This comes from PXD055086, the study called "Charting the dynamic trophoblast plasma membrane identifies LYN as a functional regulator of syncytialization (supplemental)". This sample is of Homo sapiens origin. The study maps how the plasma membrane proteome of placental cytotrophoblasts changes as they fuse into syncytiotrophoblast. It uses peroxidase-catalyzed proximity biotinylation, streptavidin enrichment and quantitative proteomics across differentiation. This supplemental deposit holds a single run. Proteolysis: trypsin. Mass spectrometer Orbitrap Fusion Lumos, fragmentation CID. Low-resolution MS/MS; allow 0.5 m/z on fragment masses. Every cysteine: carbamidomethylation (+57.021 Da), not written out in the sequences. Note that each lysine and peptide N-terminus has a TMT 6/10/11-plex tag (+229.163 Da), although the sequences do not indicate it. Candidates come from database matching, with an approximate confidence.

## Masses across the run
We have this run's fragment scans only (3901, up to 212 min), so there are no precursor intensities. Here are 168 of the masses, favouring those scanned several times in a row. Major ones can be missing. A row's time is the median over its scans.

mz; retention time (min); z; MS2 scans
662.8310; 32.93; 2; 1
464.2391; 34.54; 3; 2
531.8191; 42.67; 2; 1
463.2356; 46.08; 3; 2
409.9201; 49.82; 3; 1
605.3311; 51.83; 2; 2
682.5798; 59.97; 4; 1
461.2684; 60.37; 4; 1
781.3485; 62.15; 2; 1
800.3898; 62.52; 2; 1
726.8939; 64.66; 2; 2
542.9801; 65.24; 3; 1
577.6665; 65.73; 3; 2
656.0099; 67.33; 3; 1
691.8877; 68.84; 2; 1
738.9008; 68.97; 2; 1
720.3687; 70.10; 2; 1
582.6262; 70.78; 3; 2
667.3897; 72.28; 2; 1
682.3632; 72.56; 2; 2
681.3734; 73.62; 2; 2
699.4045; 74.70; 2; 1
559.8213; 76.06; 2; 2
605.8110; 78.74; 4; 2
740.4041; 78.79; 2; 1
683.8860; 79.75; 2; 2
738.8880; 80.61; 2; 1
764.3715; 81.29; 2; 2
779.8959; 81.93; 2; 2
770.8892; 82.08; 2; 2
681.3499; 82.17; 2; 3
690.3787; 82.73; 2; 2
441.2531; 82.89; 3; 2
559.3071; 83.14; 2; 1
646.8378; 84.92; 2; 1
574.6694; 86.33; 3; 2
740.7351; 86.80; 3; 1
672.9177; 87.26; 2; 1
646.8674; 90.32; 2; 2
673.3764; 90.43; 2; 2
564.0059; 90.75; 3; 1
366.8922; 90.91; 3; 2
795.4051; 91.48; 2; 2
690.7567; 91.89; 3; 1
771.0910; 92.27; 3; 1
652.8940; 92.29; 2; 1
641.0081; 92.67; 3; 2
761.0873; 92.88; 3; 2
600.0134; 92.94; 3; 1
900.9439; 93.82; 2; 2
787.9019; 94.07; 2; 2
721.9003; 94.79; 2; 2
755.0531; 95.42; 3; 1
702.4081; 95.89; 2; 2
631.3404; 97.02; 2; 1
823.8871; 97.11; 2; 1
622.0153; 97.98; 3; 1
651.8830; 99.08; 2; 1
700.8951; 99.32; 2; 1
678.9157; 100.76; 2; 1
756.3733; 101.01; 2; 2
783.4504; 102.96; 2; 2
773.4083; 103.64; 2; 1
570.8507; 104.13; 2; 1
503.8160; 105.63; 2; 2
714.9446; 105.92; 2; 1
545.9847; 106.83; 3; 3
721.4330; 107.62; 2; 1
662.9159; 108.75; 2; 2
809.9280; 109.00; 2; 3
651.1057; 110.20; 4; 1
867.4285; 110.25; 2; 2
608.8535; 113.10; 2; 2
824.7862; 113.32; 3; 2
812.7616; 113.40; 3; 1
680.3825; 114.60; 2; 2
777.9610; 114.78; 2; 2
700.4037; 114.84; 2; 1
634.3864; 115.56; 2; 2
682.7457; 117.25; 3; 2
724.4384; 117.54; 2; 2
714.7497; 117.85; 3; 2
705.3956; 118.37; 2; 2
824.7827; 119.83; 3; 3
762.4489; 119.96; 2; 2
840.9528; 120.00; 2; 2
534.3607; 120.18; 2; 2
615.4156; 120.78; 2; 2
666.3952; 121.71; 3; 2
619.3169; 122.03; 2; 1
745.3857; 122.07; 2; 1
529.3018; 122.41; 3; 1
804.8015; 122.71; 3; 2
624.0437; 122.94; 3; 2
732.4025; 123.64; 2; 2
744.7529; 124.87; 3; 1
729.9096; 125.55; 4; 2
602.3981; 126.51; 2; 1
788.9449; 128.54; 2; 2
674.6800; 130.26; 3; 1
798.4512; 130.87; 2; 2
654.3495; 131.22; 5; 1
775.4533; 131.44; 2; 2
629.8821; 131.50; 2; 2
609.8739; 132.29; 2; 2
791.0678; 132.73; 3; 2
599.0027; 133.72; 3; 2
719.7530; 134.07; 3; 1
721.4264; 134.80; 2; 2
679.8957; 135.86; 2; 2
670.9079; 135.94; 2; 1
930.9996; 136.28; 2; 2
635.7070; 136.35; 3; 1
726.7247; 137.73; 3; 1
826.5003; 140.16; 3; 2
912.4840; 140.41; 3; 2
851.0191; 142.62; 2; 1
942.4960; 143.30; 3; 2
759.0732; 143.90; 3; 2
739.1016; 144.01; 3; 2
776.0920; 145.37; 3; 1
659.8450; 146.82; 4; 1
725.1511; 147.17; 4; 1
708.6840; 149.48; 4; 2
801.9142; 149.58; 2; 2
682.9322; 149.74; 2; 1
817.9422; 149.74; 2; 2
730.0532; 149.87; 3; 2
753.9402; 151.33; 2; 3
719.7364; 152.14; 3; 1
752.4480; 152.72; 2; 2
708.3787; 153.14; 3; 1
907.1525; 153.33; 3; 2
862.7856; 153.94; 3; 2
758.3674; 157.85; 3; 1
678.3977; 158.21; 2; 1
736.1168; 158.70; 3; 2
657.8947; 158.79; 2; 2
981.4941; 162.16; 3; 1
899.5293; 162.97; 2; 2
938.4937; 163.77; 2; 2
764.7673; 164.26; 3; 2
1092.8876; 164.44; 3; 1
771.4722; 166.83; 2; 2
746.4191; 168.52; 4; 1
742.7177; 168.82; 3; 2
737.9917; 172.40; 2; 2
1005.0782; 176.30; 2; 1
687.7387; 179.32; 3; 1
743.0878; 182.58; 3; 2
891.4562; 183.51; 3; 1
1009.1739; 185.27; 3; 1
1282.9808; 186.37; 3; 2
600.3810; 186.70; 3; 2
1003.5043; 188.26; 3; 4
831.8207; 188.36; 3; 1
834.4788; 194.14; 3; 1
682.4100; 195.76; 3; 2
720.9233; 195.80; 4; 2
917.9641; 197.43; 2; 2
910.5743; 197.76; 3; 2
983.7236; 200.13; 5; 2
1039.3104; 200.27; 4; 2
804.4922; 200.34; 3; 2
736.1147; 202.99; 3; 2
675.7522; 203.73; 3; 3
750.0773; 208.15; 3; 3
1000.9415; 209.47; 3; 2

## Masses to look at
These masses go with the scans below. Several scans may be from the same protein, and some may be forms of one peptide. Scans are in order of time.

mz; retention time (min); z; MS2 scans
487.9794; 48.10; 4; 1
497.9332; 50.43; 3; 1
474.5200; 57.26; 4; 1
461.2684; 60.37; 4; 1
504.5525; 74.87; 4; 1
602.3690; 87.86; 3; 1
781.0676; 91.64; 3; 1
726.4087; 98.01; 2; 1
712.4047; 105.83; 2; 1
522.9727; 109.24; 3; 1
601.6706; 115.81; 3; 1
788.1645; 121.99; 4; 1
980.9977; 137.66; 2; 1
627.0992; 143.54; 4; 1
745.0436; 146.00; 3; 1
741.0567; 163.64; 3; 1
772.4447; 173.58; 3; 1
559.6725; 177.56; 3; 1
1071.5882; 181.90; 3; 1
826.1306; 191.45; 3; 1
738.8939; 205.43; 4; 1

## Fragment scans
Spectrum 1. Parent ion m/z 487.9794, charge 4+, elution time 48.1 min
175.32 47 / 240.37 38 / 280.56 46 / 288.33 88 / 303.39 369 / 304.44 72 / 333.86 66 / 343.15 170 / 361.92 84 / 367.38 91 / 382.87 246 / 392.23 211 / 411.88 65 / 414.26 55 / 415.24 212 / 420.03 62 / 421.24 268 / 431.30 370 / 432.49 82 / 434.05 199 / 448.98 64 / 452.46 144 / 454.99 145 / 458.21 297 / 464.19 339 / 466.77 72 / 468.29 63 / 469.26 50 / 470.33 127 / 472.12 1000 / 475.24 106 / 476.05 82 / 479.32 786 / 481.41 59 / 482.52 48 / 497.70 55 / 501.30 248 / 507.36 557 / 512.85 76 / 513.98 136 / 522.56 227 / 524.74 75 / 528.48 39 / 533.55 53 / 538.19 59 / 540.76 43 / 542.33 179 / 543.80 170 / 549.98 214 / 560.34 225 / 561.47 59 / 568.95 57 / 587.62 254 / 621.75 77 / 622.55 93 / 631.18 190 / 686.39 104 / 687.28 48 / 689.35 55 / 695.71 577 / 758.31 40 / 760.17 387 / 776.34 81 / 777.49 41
Sequence: HAGAYHCFSEEQGAR (99%)
From: Semaphorin-4C (SEMA4C, Q9C0C4)
Ion assignments: y1 = 175.32, y3 = 303.39, b7(3+) = 343.15, b1 = 367.38, b8(3+) = 392.23, y4-NH3 = 414.26, y4 = 431.30, y4 iso1 = 432.49, b6(2+) = 434.05, b10(3+) = 464.19, b11(3+) = 507.36, b7(2+) = 513.98, y9(2+) or y5-H2O = 542.33, y5 = 560.34, y5 iso1 = 561.47, b8(2+) = 587.62, b9(2+) = 631.18, b10-H2O(2+) = 686.39, y6 = 689.35, b10(2+) = 695.71, b11(2+) = 760.17, y7 = 776.34, y7 iso1 = 777.49

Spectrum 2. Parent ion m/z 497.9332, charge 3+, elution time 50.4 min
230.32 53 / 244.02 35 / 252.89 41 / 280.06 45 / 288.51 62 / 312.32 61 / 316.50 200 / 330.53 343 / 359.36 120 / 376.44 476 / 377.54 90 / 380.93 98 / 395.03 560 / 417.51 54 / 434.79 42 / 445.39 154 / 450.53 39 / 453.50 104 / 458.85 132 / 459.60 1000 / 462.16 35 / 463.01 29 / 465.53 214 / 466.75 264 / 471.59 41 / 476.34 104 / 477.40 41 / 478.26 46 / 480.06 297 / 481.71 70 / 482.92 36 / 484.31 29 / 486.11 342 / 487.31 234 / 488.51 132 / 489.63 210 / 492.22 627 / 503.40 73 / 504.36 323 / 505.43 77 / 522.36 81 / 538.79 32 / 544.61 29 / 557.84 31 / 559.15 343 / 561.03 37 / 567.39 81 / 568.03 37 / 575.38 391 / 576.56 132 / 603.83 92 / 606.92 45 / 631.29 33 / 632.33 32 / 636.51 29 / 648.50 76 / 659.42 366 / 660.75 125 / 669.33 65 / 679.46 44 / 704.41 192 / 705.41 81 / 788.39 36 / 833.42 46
Sequence: EYHEEAQK (99%)
From: Semaphorin-4C (SEMA4C, Q9C0C4)
Ion assignments: b3(2+) = 330.53, b1 or y1-NH3 = 359.36, y1 = 376.44, y1 iso1 = 377.54, b4(2+) = 395.03, b5(2+) = 459.60, y6(2+) = 486.11, precursor-H2O(3+) = 492.22, y2 = 504.36, y2 iso1 = 505.43, b2 = 522.36, b7(2+) = 559.15, y7(2+) = 567.39, y3 = 575.38, y3 iso1 = 576.56, b3 = 659.42, y4 = 704.41, y4 iso1 = 705.41, b4 = 788.39, y5 = 833.42

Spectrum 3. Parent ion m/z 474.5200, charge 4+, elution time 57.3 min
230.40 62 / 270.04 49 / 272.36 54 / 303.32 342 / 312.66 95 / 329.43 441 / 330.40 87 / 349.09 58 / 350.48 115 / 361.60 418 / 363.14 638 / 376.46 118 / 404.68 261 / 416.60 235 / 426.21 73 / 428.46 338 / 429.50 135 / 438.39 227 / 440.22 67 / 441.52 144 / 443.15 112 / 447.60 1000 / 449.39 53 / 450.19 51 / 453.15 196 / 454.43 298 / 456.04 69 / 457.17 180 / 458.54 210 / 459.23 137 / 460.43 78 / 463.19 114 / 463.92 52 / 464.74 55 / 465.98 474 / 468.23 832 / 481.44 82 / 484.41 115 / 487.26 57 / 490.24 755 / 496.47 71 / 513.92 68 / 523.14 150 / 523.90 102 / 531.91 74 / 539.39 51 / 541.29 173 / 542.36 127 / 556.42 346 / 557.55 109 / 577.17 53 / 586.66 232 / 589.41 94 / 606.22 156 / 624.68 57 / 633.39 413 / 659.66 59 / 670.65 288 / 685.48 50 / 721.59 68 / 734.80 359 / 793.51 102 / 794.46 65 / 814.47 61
Sequence: KHPLM(+15.99)EEQVGPR (99%)
From: Semaphorin-4C (SEMA4C, Q9C0C4)
Ion assignments: y2 = 272.36, y3 = 329.43, b2(2+) = 363.14, b6(3+) = 404.68, y4 = 428.46, y4 iso1 = 429.50, b7(3+) = 447.60, b4(2+) = 468.23, y8(2+) = 481.44, b8(3+) = 490.24, y5 = 556.42, y5 iso1 = 557.55, y10(2+) = 586.66, b6(2+) = 606.22, b7(2+) = 670.65, y6 = 685.48, b8(2+) = 734.80, y7 = 814.47

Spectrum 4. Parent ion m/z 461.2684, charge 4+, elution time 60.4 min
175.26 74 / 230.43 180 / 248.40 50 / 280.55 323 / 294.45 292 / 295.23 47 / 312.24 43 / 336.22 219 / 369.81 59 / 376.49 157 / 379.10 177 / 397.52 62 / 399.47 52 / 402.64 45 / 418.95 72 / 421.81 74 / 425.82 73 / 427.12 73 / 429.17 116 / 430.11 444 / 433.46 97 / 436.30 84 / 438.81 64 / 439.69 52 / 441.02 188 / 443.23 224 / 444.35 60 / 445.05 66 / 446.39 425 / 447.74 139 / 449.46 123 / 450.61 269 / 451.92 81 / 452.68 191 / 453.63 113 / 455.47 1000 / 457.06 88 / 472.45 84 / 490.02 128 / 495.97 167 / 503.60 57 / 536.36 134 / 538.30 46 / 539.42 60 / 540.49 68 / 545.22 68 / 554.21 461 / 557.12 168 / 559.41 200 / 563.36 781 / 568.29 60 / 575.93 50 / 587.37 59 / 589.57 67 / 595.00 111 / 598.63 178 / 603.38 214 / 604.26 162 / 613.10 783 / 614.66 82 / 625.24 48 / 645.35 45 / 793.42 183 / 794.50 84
Sequence: KFRDEATCK (95%)
From: Epidermal growth factor receptor (EGFR, P00533)
Ion assignments: b1(2+) = 294.45, b4(3+) = 336.22, y1 = 376.49, b5(3+) = 379.10, precursor-H2O(4+) = 457.06, b4(2+) = 503.60, y2 = 536.36, b1 = 587.37, b6(2+) = 603.38

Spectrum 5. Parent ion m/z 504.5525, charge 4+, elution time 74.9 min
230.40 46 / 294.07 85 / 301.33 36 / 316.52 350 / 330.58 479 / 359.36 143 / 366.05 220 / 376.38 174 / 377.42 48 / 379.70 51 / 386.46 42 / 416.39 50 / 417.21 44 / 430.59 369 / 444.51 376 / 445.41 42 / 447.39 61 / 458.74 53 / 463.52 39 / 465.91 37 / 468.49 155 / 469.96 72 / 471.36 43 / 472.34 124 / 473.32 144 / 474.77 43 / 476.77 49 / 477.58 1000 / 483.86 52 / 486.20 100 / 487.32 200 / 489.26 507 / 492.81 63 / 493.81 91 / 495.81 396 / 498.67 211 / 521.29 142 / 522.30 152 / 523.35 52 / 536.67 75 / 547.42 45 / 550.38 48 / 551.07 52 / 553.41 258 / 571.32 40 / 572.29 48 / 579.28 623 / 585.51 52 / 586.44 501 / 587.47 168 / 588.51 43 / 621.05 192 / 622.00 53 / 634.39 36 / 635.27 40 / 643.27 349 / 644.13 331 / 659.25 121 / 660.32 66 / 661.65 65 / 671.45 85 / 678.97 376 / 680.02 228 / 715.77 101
Sequence: EYHAEGGKVPIK (99%)
From: Epidermal growth factor receptor (EGFR, P00533)
Ion assignments: b3(2+) = 330.58, b1 or y1-NH3 = 359.36, b4(2+) = 366.05, y1 = 376.38, y1 iso1 = 377.42, b5(2+) = 430.59, b8(3+) = 444.51, y2-NH3 = 472.34, b9(3+) = 477.58, b7(2+) = 487.32, y2 = 489.26, b2 = 522.30, b2 iso1 = 523.35, y6(2+) = 550.38, y11(3+) = 553.41, y7(2+) = 579.28, y3 = 586.44, y3 iso1 = 587.47, y8(2+) = 643.27, b3 = 659.25, b3 iso1 = 660.32, y9(2+) = 678.97, b9(2+) = 715.77

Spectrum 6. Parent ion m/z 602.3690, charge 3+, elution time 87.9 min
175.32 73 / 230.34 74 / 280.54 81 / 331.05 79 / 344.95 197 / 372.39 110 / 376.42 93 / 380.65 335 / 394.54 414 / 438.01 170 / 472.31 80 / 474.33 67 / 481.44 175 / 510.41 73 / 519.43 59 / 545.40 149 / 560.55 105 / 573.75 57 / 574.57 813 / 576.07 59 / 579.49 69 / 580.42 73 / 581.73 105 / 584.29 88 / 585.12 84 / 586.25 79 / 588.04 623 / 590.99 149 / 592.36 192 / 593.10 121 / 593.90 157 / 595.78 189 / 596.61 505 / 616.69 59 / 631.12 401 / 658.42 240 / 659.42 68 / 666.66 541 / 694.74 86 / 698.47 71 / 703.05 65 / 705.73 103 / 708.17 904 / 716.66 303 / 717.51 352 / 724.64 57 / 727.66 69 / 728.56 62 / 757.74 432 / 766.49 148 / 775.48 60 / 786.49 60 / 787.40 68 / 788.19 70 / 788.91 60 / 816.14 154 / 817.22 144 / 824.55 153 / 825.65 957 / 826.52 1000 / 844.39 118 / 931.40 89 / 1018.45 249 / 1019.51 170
Sequence: KTVSSGELATVVR (99%)
From: Semaphorin-4C (SEMA4C, Q9C0C4)
Ion assignments: b2(2+) = 344.95, y7(2+) or b3(2+) = 394.54, b4(2+) = 438.01, y4 = 474.33, b5(2+) = 481.44, y5 = 545.40, b7(2+) = 574.57, precursor-H2O(3+) = 596.61, b8(2+) = 631.12, y6 = 658.42, y6 iso1 = 659.42, b9(2+) = 666.66, b10(2+) = 716.66, b11(2+) = 766.49, b12(2+) = 816.14, y8 = 844.39, y9 = 931.40, y10 or b6 = 1018.45

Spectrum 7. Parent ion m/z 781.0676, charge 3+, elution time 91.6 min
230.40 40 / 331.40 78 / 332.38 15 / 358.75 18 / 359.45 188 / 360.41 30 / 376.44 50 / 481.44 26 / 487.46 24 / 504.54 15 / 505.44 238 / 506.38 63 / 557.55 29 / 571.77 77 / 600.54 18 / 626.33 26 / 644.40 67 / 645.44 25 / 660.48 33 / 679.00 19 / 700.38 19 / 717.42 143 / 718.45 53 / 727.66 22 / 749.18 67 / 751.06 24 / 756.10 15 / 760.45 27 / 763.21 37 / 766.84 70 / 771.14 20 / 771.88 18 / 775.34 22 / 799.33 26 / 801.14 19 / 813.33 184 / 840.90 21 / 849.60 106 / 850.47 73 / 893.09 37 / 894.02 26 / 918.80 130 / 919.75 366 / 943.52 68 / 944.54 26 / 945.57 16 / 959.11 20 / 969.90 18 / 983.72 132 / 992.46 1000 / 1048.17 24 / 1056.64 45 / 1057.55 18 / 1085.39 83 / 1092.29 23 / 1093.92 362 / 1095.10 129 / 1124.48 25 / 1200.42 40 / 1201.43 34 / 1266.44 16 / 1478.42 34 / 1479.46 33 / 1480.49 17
Sequence: EPTSPPFRPCPEPDEK (99%)
From: Semaphorin-4C (SEMA4C, Q9C0C4)
Ion assignments: a1 = 331.40, b1 or y4(2+) = 359.45, y1 = 376.44, y2-H2O = 487.46, y2 = 505.44, y2 iso1 = 506.38, b3 = 557.55, b4-H2O = 626.33, b4 = 644.40, b4 iso1 = 645.44, y4 = 717.42, y4 iso1 = 718.45, precursor-H2O(3+) = 775.34, b12(2+) = 813.33, y12(2+) = 849.60, y13(2+) = 893.09, b14(2+) = 918.80, b15(2+) = 983.72, y15(2+) = 992.46, y7-H2O = 1085.39

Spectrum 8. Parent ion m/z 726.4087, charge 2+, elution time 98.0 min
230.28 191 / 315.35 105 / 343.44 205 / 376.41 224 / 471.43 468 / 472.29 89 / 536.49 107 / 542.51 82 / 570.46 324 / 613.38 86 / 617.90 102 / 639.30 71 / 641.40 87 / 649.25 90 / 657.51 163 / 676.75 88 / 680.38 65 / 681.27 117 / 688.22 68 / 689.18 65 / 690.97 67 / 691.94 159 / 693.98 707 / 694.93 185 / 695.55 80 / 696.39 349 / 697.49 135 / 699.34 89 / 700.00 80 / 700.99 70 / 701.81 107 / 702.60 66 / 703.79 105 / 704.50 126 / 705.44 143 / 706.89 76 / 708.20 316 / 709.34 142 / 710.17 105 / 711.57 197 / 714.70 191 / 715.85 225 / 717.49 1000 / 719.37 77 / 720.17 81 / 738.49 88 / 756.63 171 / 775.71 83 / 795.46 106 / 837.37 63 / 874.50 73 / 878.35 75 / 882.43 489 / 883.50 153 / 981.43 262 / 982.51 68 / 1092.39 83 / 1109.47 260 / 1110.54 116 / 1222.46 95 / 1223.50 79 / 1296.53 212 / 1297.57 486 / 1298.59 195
Sequence: LQVSVCCK (99%)
From: Ephrin-A4 (EFNA4, P52798)
Ion assignments: a1 = 315.35, b1 = 343.44, y1 = 376.41, b2 = 471.43, b2 iso1 = 472.29, y2 = 536.49, a3 = 542.51, b3 = 570.46, b4-H2O = 639.30, b4 = 657.51, y3 = 696.39, y3 iso1 = 697.49, precursor-H2O(2+) = 717.49, b5-H2O = 738.49, b5 = 756.63, y4 = 795.46, y5 = 882.43, y5 iso1 = 883.50, y6 = 981.43, y6 iso1 = 982.51, y7 = 1109.47, y7 iso1 = 1110.54

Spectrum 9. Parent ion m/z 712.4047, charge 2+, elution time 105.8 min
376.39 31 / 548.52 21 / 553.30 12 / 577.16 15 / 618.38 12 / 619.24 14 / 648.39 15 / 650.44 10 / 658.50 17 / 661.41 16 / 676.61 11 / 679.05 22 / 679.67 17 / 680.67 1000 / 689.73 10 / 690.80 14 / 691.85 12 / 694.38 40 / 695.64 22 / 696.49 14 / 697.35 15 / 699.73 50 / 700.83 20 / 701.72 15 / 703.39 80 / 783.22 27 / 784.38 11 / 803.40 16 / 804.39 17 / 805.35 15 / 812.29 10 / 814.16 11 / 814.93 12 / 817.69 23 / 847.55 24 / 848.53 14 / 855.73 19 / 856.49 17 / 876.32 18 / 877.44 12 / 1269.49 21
Sequence: AM(+15.99)EWITAK (90%)
From: ATP-dependent 6-phosphofructokinase, platelet type (PFKP, Q01813)
Ion assignments: y1 = 376.39, y3 = 548.52, precursor-H2O(2+) = 703.39, y5 = 847.55, y5 iso1 = 848.53

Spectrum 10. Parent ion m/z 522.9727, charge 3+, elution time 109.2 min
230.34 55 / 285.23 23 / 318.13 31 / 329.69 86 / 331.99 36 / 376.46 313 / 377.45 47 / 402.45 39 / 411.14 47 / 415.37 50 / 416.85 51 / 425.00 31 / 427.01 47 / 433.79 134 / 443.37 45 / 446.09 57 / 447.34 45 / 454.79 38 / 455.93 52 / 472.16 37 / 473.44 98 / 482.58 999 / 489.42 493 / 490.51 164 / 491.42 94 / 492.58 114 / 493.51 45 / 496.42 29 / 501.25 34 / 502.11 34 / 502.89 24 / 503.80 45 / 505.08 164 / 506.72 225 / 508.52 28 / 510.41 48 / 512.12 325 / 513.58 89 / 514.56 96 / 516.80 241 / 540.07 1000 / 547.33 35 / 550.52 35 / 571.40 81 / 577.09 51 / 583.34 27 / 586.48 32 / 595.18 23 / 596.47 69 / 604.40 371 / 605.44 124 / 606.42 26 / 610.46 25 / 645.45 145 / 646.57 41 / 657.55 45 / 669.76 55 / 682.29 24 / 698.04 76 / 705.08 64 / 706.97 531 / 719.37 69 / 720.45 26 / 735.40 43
Sequence: unknown

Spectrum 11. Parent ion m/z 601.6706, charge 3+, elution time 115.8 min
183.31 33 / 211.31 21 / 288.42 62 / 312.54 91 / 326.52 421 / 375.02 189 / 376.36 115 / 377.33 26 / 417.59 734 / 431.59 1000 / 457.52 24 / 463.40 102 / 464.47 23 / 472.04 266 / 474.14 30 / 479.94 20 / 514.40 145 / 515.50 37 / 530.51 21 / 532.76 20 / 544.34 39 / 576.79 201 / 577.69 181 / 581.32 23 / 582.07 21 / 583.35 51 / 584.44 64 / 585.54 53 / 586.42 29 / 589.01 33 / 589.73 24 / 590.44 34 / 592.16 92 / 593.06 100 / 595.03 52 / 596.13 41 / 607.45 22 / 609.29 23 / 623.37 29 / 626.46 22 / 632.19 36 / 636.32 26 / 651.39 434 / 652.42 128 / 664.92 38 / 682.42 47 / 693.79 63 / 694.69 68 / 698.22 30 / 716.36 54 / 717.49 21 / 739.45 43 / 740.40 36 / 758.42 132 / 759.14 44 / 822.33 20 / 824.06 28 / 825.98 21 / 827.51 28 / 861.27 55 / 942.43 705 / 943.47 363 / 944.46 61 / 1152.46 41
Sequence: GGLGHPLPELADELR (99%)
From: Semaphorin-4C (SEMA4C, Q9C0C4)
Ion assignments: b5(2+) = 326.52, b6(2+) = 375.02, y3 = 417.59, b7(2+) = 431.59, y8(2+) = 472.04, b8(2+) = 479.94, b4 = 514.40, b4 iso1 = 515.50, b9(2+) = 544.34, y10(2+) = 576.79, b10-H2O(2+) = 592.16, b5 = 651.39, b5 iso1 = 652.42, y6 = 716.36, y6 iso1 = 717.49, b13(2+) = 758.42, y8 = 942.43, y8 iso1 = 943.47

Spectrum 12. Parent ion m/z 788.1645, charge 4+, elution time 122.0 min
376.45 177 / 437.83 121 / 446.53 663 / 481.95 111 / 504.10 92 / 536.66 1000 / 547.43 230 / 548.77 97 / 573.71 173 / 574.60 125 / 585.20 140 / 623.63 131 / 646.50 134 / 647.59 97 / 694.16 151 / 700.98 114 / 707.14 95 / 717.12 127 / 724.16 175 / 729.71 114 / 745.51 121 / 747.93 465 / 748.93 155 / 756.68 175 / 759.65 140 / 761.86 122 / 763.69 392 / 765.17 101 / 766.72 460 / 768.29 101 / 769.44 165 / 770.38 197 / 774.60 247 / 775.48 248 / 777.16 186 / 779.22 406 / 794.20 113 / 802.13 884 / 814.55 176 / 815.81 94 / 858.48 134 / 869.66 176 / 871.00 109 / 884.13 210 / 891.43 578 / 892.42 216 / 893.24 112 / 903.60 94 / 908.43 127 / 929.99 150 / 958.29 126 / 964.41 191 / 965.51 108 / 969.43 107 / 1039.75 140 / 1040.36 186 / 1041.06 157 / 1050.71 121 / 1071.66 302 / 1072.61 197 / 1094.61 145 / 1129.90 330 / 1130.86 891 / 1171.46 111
Sequence: GGNCLLNIPKPDEAYSAPSCGNK (99%)
From: Disintegrin and metalloproteinase domain-containing protein 9 (ADAM9, Q13443)
Ion assignments: y1 = 376.45, y6(2+) = 446.53, y7(2+) = 481.95, y3 = 547.43, y11(2+) = 707.14, b10(2+) = 763.69, b12(2+) = 869.66, y6 = 891.43, y6 iso1 = 892.42, y15(2+) = 1040.36, b8 = 1071.66, b8 iso1 = 1072.61, b16(2+) = 1094.61, b17(2+) = 1129.90

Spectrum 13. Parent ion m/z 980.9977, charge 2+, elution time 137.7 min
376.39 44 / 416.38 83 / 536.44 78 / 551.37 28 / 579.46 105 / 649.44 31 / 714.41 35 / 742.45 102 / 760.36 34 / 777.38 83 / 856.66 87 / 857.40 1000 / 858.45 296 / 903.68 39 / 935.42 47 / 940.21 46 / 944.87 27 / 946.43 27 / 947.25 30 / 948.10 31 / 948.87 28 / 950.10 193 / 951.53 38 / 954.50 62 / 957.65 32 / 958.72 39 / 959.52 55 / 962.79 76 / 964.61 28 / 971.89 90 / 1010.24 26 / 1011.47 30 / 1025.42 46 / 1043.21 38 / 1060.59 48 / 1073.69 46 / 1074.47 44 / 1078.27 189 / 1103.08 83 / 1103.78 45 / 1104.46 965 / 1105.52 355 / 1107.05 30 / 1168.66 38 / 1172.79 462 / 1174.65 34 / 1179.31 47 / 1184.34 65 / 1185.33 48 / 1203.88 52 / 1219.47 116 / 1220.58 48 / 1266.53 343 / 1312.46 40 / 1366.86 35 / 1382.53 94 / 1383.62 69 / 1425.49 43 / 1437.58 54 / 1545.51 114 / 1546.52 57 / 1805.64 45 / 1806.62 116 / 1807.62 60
Sequence: WYYDPTEQICK (99%)
From: Kunitz-type protease inhibitor 1 (SPINT1, O43278)
Ion assignments: y1 = 376.39, b1 = 416.38, y2 = 536.44, a2 = 551.37, b2 = 579.46, y3 = 649.44, a3 = 714.41, b3 = 742.45, y4-NH3 = 760.36, y4 = 777.38, b4 = 857.40, b4 iso1 = 858.45, b5 = 954.50, precursor-H2O(2+) = 971.89, y7 = 1104.46, y7 iso1 = 1105.52, b7 = 1184.34, b7 iso1 = 1185.33, y8 = 1219.47, y8 iso1 = 1220.58, b8 = 1312.46, y9 = 1382.53, y9 iso1 = 1383.62, b9 = 1425.49, y10 = 1545.51, y10 iso1 = 1546.52

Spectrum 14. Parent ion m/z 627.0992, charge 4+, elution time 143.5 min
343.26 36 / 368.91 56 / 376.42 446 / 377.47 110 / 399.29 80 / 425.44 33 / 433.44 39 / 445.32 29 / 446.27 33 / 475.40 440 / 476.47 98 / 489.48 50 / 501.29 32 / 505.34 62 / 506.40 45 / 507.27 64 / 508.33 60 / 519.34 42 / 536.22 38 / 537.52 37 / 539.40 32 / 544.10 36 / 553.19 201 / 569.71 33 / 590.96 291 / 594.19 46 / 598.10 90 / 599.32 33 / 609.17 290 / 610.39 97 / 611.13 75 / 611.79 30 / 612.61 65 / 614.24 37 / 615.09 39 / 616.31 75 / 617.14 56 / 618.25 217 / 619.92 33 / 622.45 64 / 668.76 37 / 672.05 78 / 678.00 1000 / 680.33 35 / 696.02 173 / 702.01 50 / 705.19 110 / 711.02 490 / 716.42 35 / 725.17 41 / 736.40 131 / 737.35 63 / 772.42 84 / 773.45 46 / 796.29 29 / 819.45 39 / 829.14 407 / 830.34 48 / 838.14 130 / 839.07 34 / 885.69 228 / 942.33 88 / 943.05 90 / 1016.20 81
Sequence: HGYTSSLELPDNILNFVK (90%)
From: Semaphorin-4C (SEMA4C, Q9C0C4)
Ion assignments: y1 = 376.42, y1 iso1 = 377.47, y2 = 475.40, y2 iso1 = 476.47, b8(2+) = 553.19, b9(2+) = 609.17, y3 = 622.45, y4 = 736.40, y4 iso1 = 737.35, b12(2+) = 772.42, b13(2+) = 829.14, b14(2+) = 885.69, b16(2+) = 1016.20

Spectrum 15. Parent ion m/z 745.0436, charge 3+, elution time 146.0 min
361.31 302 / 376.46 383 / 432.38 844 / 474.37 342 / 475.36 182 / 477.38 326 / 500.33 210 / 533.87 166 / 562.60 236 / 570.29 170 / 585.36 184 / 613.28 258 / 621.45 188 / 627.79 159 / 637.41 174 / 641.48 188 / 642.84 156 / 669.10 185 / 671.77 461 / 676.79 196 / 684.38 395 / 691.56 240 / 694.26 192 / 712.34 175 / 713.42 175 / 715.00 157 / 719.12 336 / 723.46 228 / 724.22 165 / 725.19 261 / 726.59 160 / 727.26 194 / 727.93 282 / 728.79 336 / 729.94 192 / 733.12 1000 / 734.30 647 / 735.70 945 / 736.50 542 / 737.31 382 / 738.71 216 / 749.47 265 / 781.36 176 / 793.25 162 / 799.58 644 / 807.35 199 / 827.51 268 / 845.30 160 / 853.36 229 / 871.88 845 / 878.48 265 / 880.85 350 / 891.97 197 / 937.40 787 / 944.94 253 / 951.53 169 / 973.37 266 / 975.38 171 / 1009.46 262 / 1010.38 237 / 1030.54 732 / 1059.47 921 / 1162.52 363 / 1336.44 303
Sequence: CIHPCIITEENM(+15.99)NK (60%); alternatively VLYSNM(+15.99)LGEENTYLWR (15%)
More than one sequence is compatible with the scan.
From: Complement factor H-related protein 3 (CFHR3, Q02985) (or a close relative), if the peptide is right
Ion assignments under the best match: y1 = 376.46, b7(2+) = 562.60, b8(2+) = 613.28, y3 = 637.41, y9(2+) = 669.10, b10-H2O(2+) = 733.12, y6 = 1009.46

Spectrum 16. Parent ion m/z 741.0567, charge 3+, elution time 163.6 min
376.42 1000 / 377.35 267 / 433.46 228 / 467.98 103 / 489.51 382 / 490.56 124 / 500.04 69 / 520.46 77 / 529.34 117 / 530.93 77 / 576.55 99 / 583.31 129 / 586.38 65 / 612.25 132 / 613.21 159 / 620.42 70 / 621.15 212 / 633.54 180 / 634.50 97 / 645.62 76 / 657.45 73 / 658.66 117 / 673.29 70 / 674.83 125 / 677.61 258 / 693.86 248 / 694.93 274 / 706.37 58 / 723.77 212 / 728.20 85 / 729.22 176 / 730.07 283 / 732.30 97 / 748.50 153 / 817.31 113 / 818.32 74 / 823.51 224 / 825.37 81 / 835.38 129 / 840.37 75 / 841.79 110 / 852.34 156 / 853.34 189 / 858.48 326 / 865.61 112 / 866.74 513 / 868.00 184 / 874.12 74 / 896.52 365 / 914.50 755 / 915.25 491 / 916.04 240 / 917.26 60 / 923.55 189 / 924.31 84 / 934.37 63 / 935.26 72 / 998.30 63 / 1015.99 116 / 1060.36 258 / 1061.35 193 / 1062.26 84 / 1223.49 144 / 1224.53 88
Sequence: LWDPVGYYYSDGSLK (99%)
From: Semaphorin-4C (SEMA4C, Q9C0C4)
Ion assignments: y1 = 376.42, y1 iso1 = 377.35, y2 = 489.51, y2 iso1 = 490.56, y7(2+) = 500.04, b2 = 529.34, b7(2+) = 530.93, y3 = 576.55, y4 = 633.54, y4 iso1 = 634.50, b9(2+) = 693.86, y5 = 748.50, b12(2+) = 823.51, y6 = 835.38, b13(2+) = 866.74, b14-H2O(2+) = 914.50, b14(2+) = 923.55

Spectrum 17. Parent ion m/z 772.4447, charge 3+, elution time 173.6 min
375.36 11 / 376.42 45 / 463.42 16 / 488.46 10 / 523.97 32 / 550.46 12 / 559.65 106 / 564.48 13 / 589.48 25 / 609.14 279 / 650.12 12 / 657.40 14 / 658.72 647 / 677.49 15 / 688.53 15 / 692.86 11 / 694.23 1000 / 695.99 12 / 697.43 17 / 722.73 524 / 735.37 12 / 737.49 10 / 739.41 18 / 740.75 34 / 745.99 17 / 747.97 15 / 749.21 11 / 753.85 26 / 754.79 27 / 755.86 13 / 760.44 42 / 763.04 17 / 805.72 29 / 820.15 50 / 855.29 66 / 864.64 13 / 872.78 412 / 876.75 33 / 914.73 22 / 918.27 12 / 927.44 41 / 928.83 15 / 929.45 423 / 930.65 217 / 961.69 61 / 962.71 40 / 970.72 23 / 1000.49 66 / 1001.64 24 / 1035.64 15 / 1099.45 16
Sequence: LAAEGYLVAVVAGPSVTLEAR (90%)
From: Semaphorin-4C (SEMA4C, Q9C0C4)
Ion assignments: b9(2+) = 559.65, y5 = 589.48, b10(2+) = 609.14, b11(2+) = 658.72, b12(2+) = 694.23, b13(2+) = 722.73, b15-H2O(2+) = 805.72, y8 = 872.78, b17(2+) = 914.73, y9 = 929.45, y9 iso1 = 930.65, y10 = 1000.49, y10 iso1 = 1001.64

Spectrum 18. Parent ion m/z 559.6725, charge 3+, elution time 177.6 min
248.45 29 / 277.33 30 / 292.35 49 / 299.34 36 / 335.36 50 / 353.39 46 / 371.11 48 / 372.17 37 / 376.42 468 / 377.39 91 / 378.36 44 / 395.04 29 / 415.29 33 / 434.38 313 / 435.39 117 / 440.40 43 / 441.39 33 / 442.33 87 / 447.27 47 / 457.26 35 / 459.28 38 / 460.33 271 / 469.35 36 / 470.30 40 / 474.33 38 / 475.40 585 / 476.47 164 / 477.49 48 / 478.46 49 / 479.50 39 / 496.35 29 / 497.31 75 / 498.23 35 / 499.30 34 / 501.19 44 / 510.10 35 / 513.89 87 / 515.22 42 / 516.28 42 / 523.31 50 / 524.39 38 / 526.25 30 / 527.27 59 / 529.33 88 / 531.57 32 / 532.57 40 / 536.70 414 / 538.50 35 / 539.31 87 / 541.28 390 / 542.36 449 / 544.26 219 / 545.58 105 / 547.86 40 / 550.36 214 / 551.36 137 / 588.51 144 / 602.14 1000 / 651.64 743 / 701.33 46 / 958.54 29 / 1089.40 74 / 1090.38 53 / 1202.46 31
Sequence: EDEKELVK (90%)
From: Remodeling and spacing factor 1 (RSF1, Q96T23)
Ion assignments: y1 = 376.42, y1 iso1 = 377.39, b2 = 474.33, y2 = 475.40, y2 iso1 = 476.47, y5-H2O(2+) or y5-NH3(2+) = 529.33, b5-H2O(2+) or b5-NH3(2+) = 536.70, b5(2+) = 545.58, y3 = 588.51, b6(2+) = 602.14, b7(2+) = 651.64

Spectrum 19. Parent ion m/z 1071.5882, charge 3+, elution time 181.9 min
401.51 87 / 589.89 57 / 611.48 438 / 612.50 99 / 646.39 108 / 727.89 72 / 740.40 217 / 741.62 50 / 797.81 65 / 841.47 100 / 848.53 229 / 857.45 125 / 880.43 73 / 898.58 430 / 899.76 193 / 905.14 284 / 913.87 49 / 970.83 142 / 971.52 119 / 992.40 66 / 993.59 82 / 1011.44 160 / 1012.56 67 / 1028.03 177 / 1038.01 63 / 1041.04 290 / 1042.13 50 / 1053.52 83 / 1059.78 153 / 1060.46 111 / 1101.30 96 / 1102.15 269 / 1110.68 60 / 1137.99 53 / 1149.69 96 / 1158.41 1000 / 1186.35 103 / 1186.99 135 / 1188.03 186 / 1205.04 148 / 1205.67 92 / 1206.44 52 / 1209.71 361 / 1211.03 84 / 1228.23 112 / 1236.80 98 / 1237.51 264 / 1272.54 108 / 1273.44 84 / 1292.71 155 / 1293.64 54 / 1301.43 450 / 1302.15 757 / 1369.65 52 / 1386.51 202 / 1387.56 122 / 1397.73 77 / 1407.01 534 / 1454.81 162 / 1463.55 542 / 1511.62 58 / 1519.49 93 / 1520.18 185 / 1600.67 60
Sequence: GHAGLLVDGELYSATLNNFLGTEPIILR (99%)
From: Semaphorin-4C (SEMA4C, Q9C0C4)
Ion assignments: b10(2+) = 589.89, y5 = 611.48, y5 iso1 = 612.50, b11(2+) = 646.39, b12(2+) = 727.89, y6 = 740.40, b14-H2O(2+) = 797.81, y7 = 841.47, b15-H2O(2+) = 848.53, b15(2+) = 857.45, y8 = 898.58, y8 iso1 = 899.76, b16-H2O(2+) = 905.14, b16(2+) = 913.87, b8 = 992.40, y9-H2O = 993.59, y9 = 1011.44, y9 iso1 = 1012.56, b18(2+) = 1028.03, b20(2+) or y10 = 1158.41, b21(2+) = 1186.99, b22-H2O(2+) = 1228.23, b22(2+) = 1237.51, y11 = 1272.54, y11 iso1 = 1273.44, b23-H2O(2+) = 1292.71, b23(2+) = 1302.15, y12-NH3 = 1369.65, b25-H2O(2+) = 1397.73, b25(2+) = 1407.01, b26(2+) or y27(2+) = 1463.55, b27(2+) = 1520.18, y14 = 1600.67

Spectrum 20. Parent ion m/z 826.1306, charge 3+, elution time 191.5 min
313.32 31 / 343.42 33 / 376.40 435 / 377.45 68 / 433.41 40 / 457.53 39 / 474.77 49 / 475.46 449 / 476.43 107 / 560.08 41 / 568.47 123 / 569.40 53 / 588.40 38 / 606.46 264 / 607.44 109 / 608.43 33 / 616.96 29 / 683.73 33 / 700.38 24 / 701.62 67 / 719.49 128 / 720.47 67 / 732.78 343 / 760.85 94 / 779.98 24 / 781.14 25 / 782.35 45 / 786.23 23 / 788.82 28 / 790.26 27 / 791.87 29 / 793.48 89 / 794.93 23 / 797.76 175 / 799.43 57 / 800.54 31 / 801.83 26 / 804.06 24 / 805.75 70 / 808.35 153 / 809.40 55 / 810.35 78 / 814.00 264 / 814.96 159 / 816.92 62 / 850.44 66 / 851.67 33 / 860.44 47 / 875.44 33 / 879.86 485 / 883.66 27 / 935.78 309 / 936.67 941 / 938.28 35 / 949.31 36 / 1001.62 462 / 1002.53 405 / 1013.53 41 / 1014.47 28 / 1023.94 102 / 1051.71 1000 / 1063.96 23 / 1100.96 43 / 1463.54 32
Sequence: LPQPPICTIDVYMIMVK (90%)
From: Epidermal growth factor receptor (EGFR, P00533) (or a close relative)
Ion assignments: b1 = 343.42, y1 = 376.40, y1 iso1 = 377.45, y2 = 475.46, y2 iso1 = 476.43, b3 = 568.47, b3 iso1 = 569.40, y3 = 606.46, y3 iso1 = 607.44, y4-H2O = 701.62, y4 = 719.49, y4 iso1 = 720.47, b11(2+) = 732.78, b12(2+) = 814.00, b13(2+) = 879.86, b14(2+) = 935.78, b15(2+) = 1001.62, y6 = 1013.53, y6 iso1 = 1014.47

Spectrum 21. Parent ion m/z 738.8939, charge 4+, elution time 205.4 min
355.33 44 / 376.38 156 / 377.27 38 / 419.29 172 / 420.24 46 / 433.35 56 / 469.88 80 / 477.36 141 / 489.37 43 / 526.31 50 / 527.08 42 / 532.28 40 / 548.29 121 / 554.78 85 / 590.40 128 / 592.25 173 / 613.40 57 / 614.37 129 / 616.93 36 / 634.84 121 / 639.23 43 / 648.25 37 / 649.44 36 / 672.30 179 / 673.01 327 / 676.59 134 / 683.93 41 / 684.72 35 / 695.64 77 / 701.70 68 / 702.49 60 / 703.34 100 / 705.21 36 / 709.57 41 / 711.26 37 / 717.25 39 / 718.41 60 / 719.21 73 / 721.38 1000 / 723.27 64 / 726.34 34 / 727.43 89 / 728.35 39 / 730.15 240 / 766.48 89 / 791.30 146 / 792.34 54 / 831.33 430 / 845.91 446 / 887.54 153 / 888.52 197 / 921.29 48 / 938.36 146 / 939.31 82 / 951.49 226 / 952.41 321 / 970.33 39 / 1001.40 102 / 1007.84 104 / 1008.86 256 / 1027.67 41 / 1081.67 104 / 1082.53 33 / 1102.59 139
Sequence: AVSLGPWVHLIEELQLFDQEPM(+15.99)R (99%)
From: Semaphorin-4C (SEMA4C, Q9C0C4)
Ion assignments: y3 = 419.29, y3 iso1 = 420.24, y7(2+) = 469.88, y8(2+) = 526.31, y4 = 548.29, y9(2+) = 590.40, y5 = 676.59, b12(2+) or y18(3+) = 766.48, y6 = 791.30, y6 iso1 = 792.34, b13(2+) = 831.33, b14(2+) = 887.54, y7 = 938.36, y7 iso1 = 939.31, b15(2+) = 951.49, b17(2+) = 1081.67

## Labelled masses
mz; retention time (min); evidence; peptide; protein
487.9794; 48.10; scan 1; HAGAYHCFSEEQGAR; SEMA4C
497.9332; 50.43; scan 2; EYHEEAQK; SEMA4C
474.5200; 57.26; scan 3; KHPLM(+15.99)EEQVGPR; SEMA4C
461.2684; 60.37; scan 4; KFRDEATCK; EGFR
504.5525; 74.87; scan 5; EYHAEGGKVPIK; EGFR
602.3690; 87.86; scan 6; KTVSSGELATVVR; SEMA4C
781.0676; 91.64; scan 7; EPTSPPFRPCPEPDEK; SEMA4C
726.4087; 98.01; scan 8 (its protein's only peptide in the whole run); LQVSVCCK; EFNA4 (rests on one peptide)
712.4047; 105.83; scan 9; AM(+15.99)EWITAK; PFKP
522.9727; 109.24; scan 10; unknown; -
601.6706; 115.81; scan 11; GGLGHPLPELADELR; SEMA4C
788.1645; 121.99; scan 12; GGNCLLNIPKPDEAYSAPSCGNK; ADAM9
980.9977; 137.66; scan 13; WYYDPTEQICK; SPINT1
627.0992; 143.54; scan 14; HGYTSSLELPDNILNFVK; SEMA4C
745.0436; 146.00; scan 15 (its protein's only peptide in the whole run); CIHPCIITEENM(+15.99)NK (uncertain); CFHR3 (or a close relative), if the peptide is right (rests on one peptide)
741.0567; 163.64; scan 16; LWDPVGYYYSDGSLK; SEMA4C
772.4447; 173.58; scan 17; LAAEGYLVAVVAGPSVTLEAR; SEMA4C
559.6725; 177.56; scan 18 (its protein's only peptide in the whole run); EDEKELVK; RSF1 (rests on one peptide)
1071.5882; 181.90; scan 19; GHAGLLVDGELYSATLNNFLGTEPIILR; SEMA4C
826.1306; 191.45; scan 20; LPQPPICTIDVYMIMVK; EGFR (or a close relative)
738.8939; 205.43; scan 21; AVSLGPWVHLIEELQLFDQEPM(+15.99)R; SEMA4C

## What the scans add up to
- Scans 1, 2, 3, 6, 7, 11, 14, 16, 17, 19 and 21: 11 peptides of Semaphorin-4C (SEMA4C, Q9C0C4). These scans cover residues 31-43, 166-193, 347-354, 378-407, 451-473, 621-656, 714-744 and 800-814 of its 833 residues.
- Scans 4, 5 and 20: 3 peptides of Epidermal growth factor receptor (EGFR, P00533). These scans cover residues 253-261, 868-879 and 933-949 of its 1210 residues. 1 of the peptides could also come from a close relative.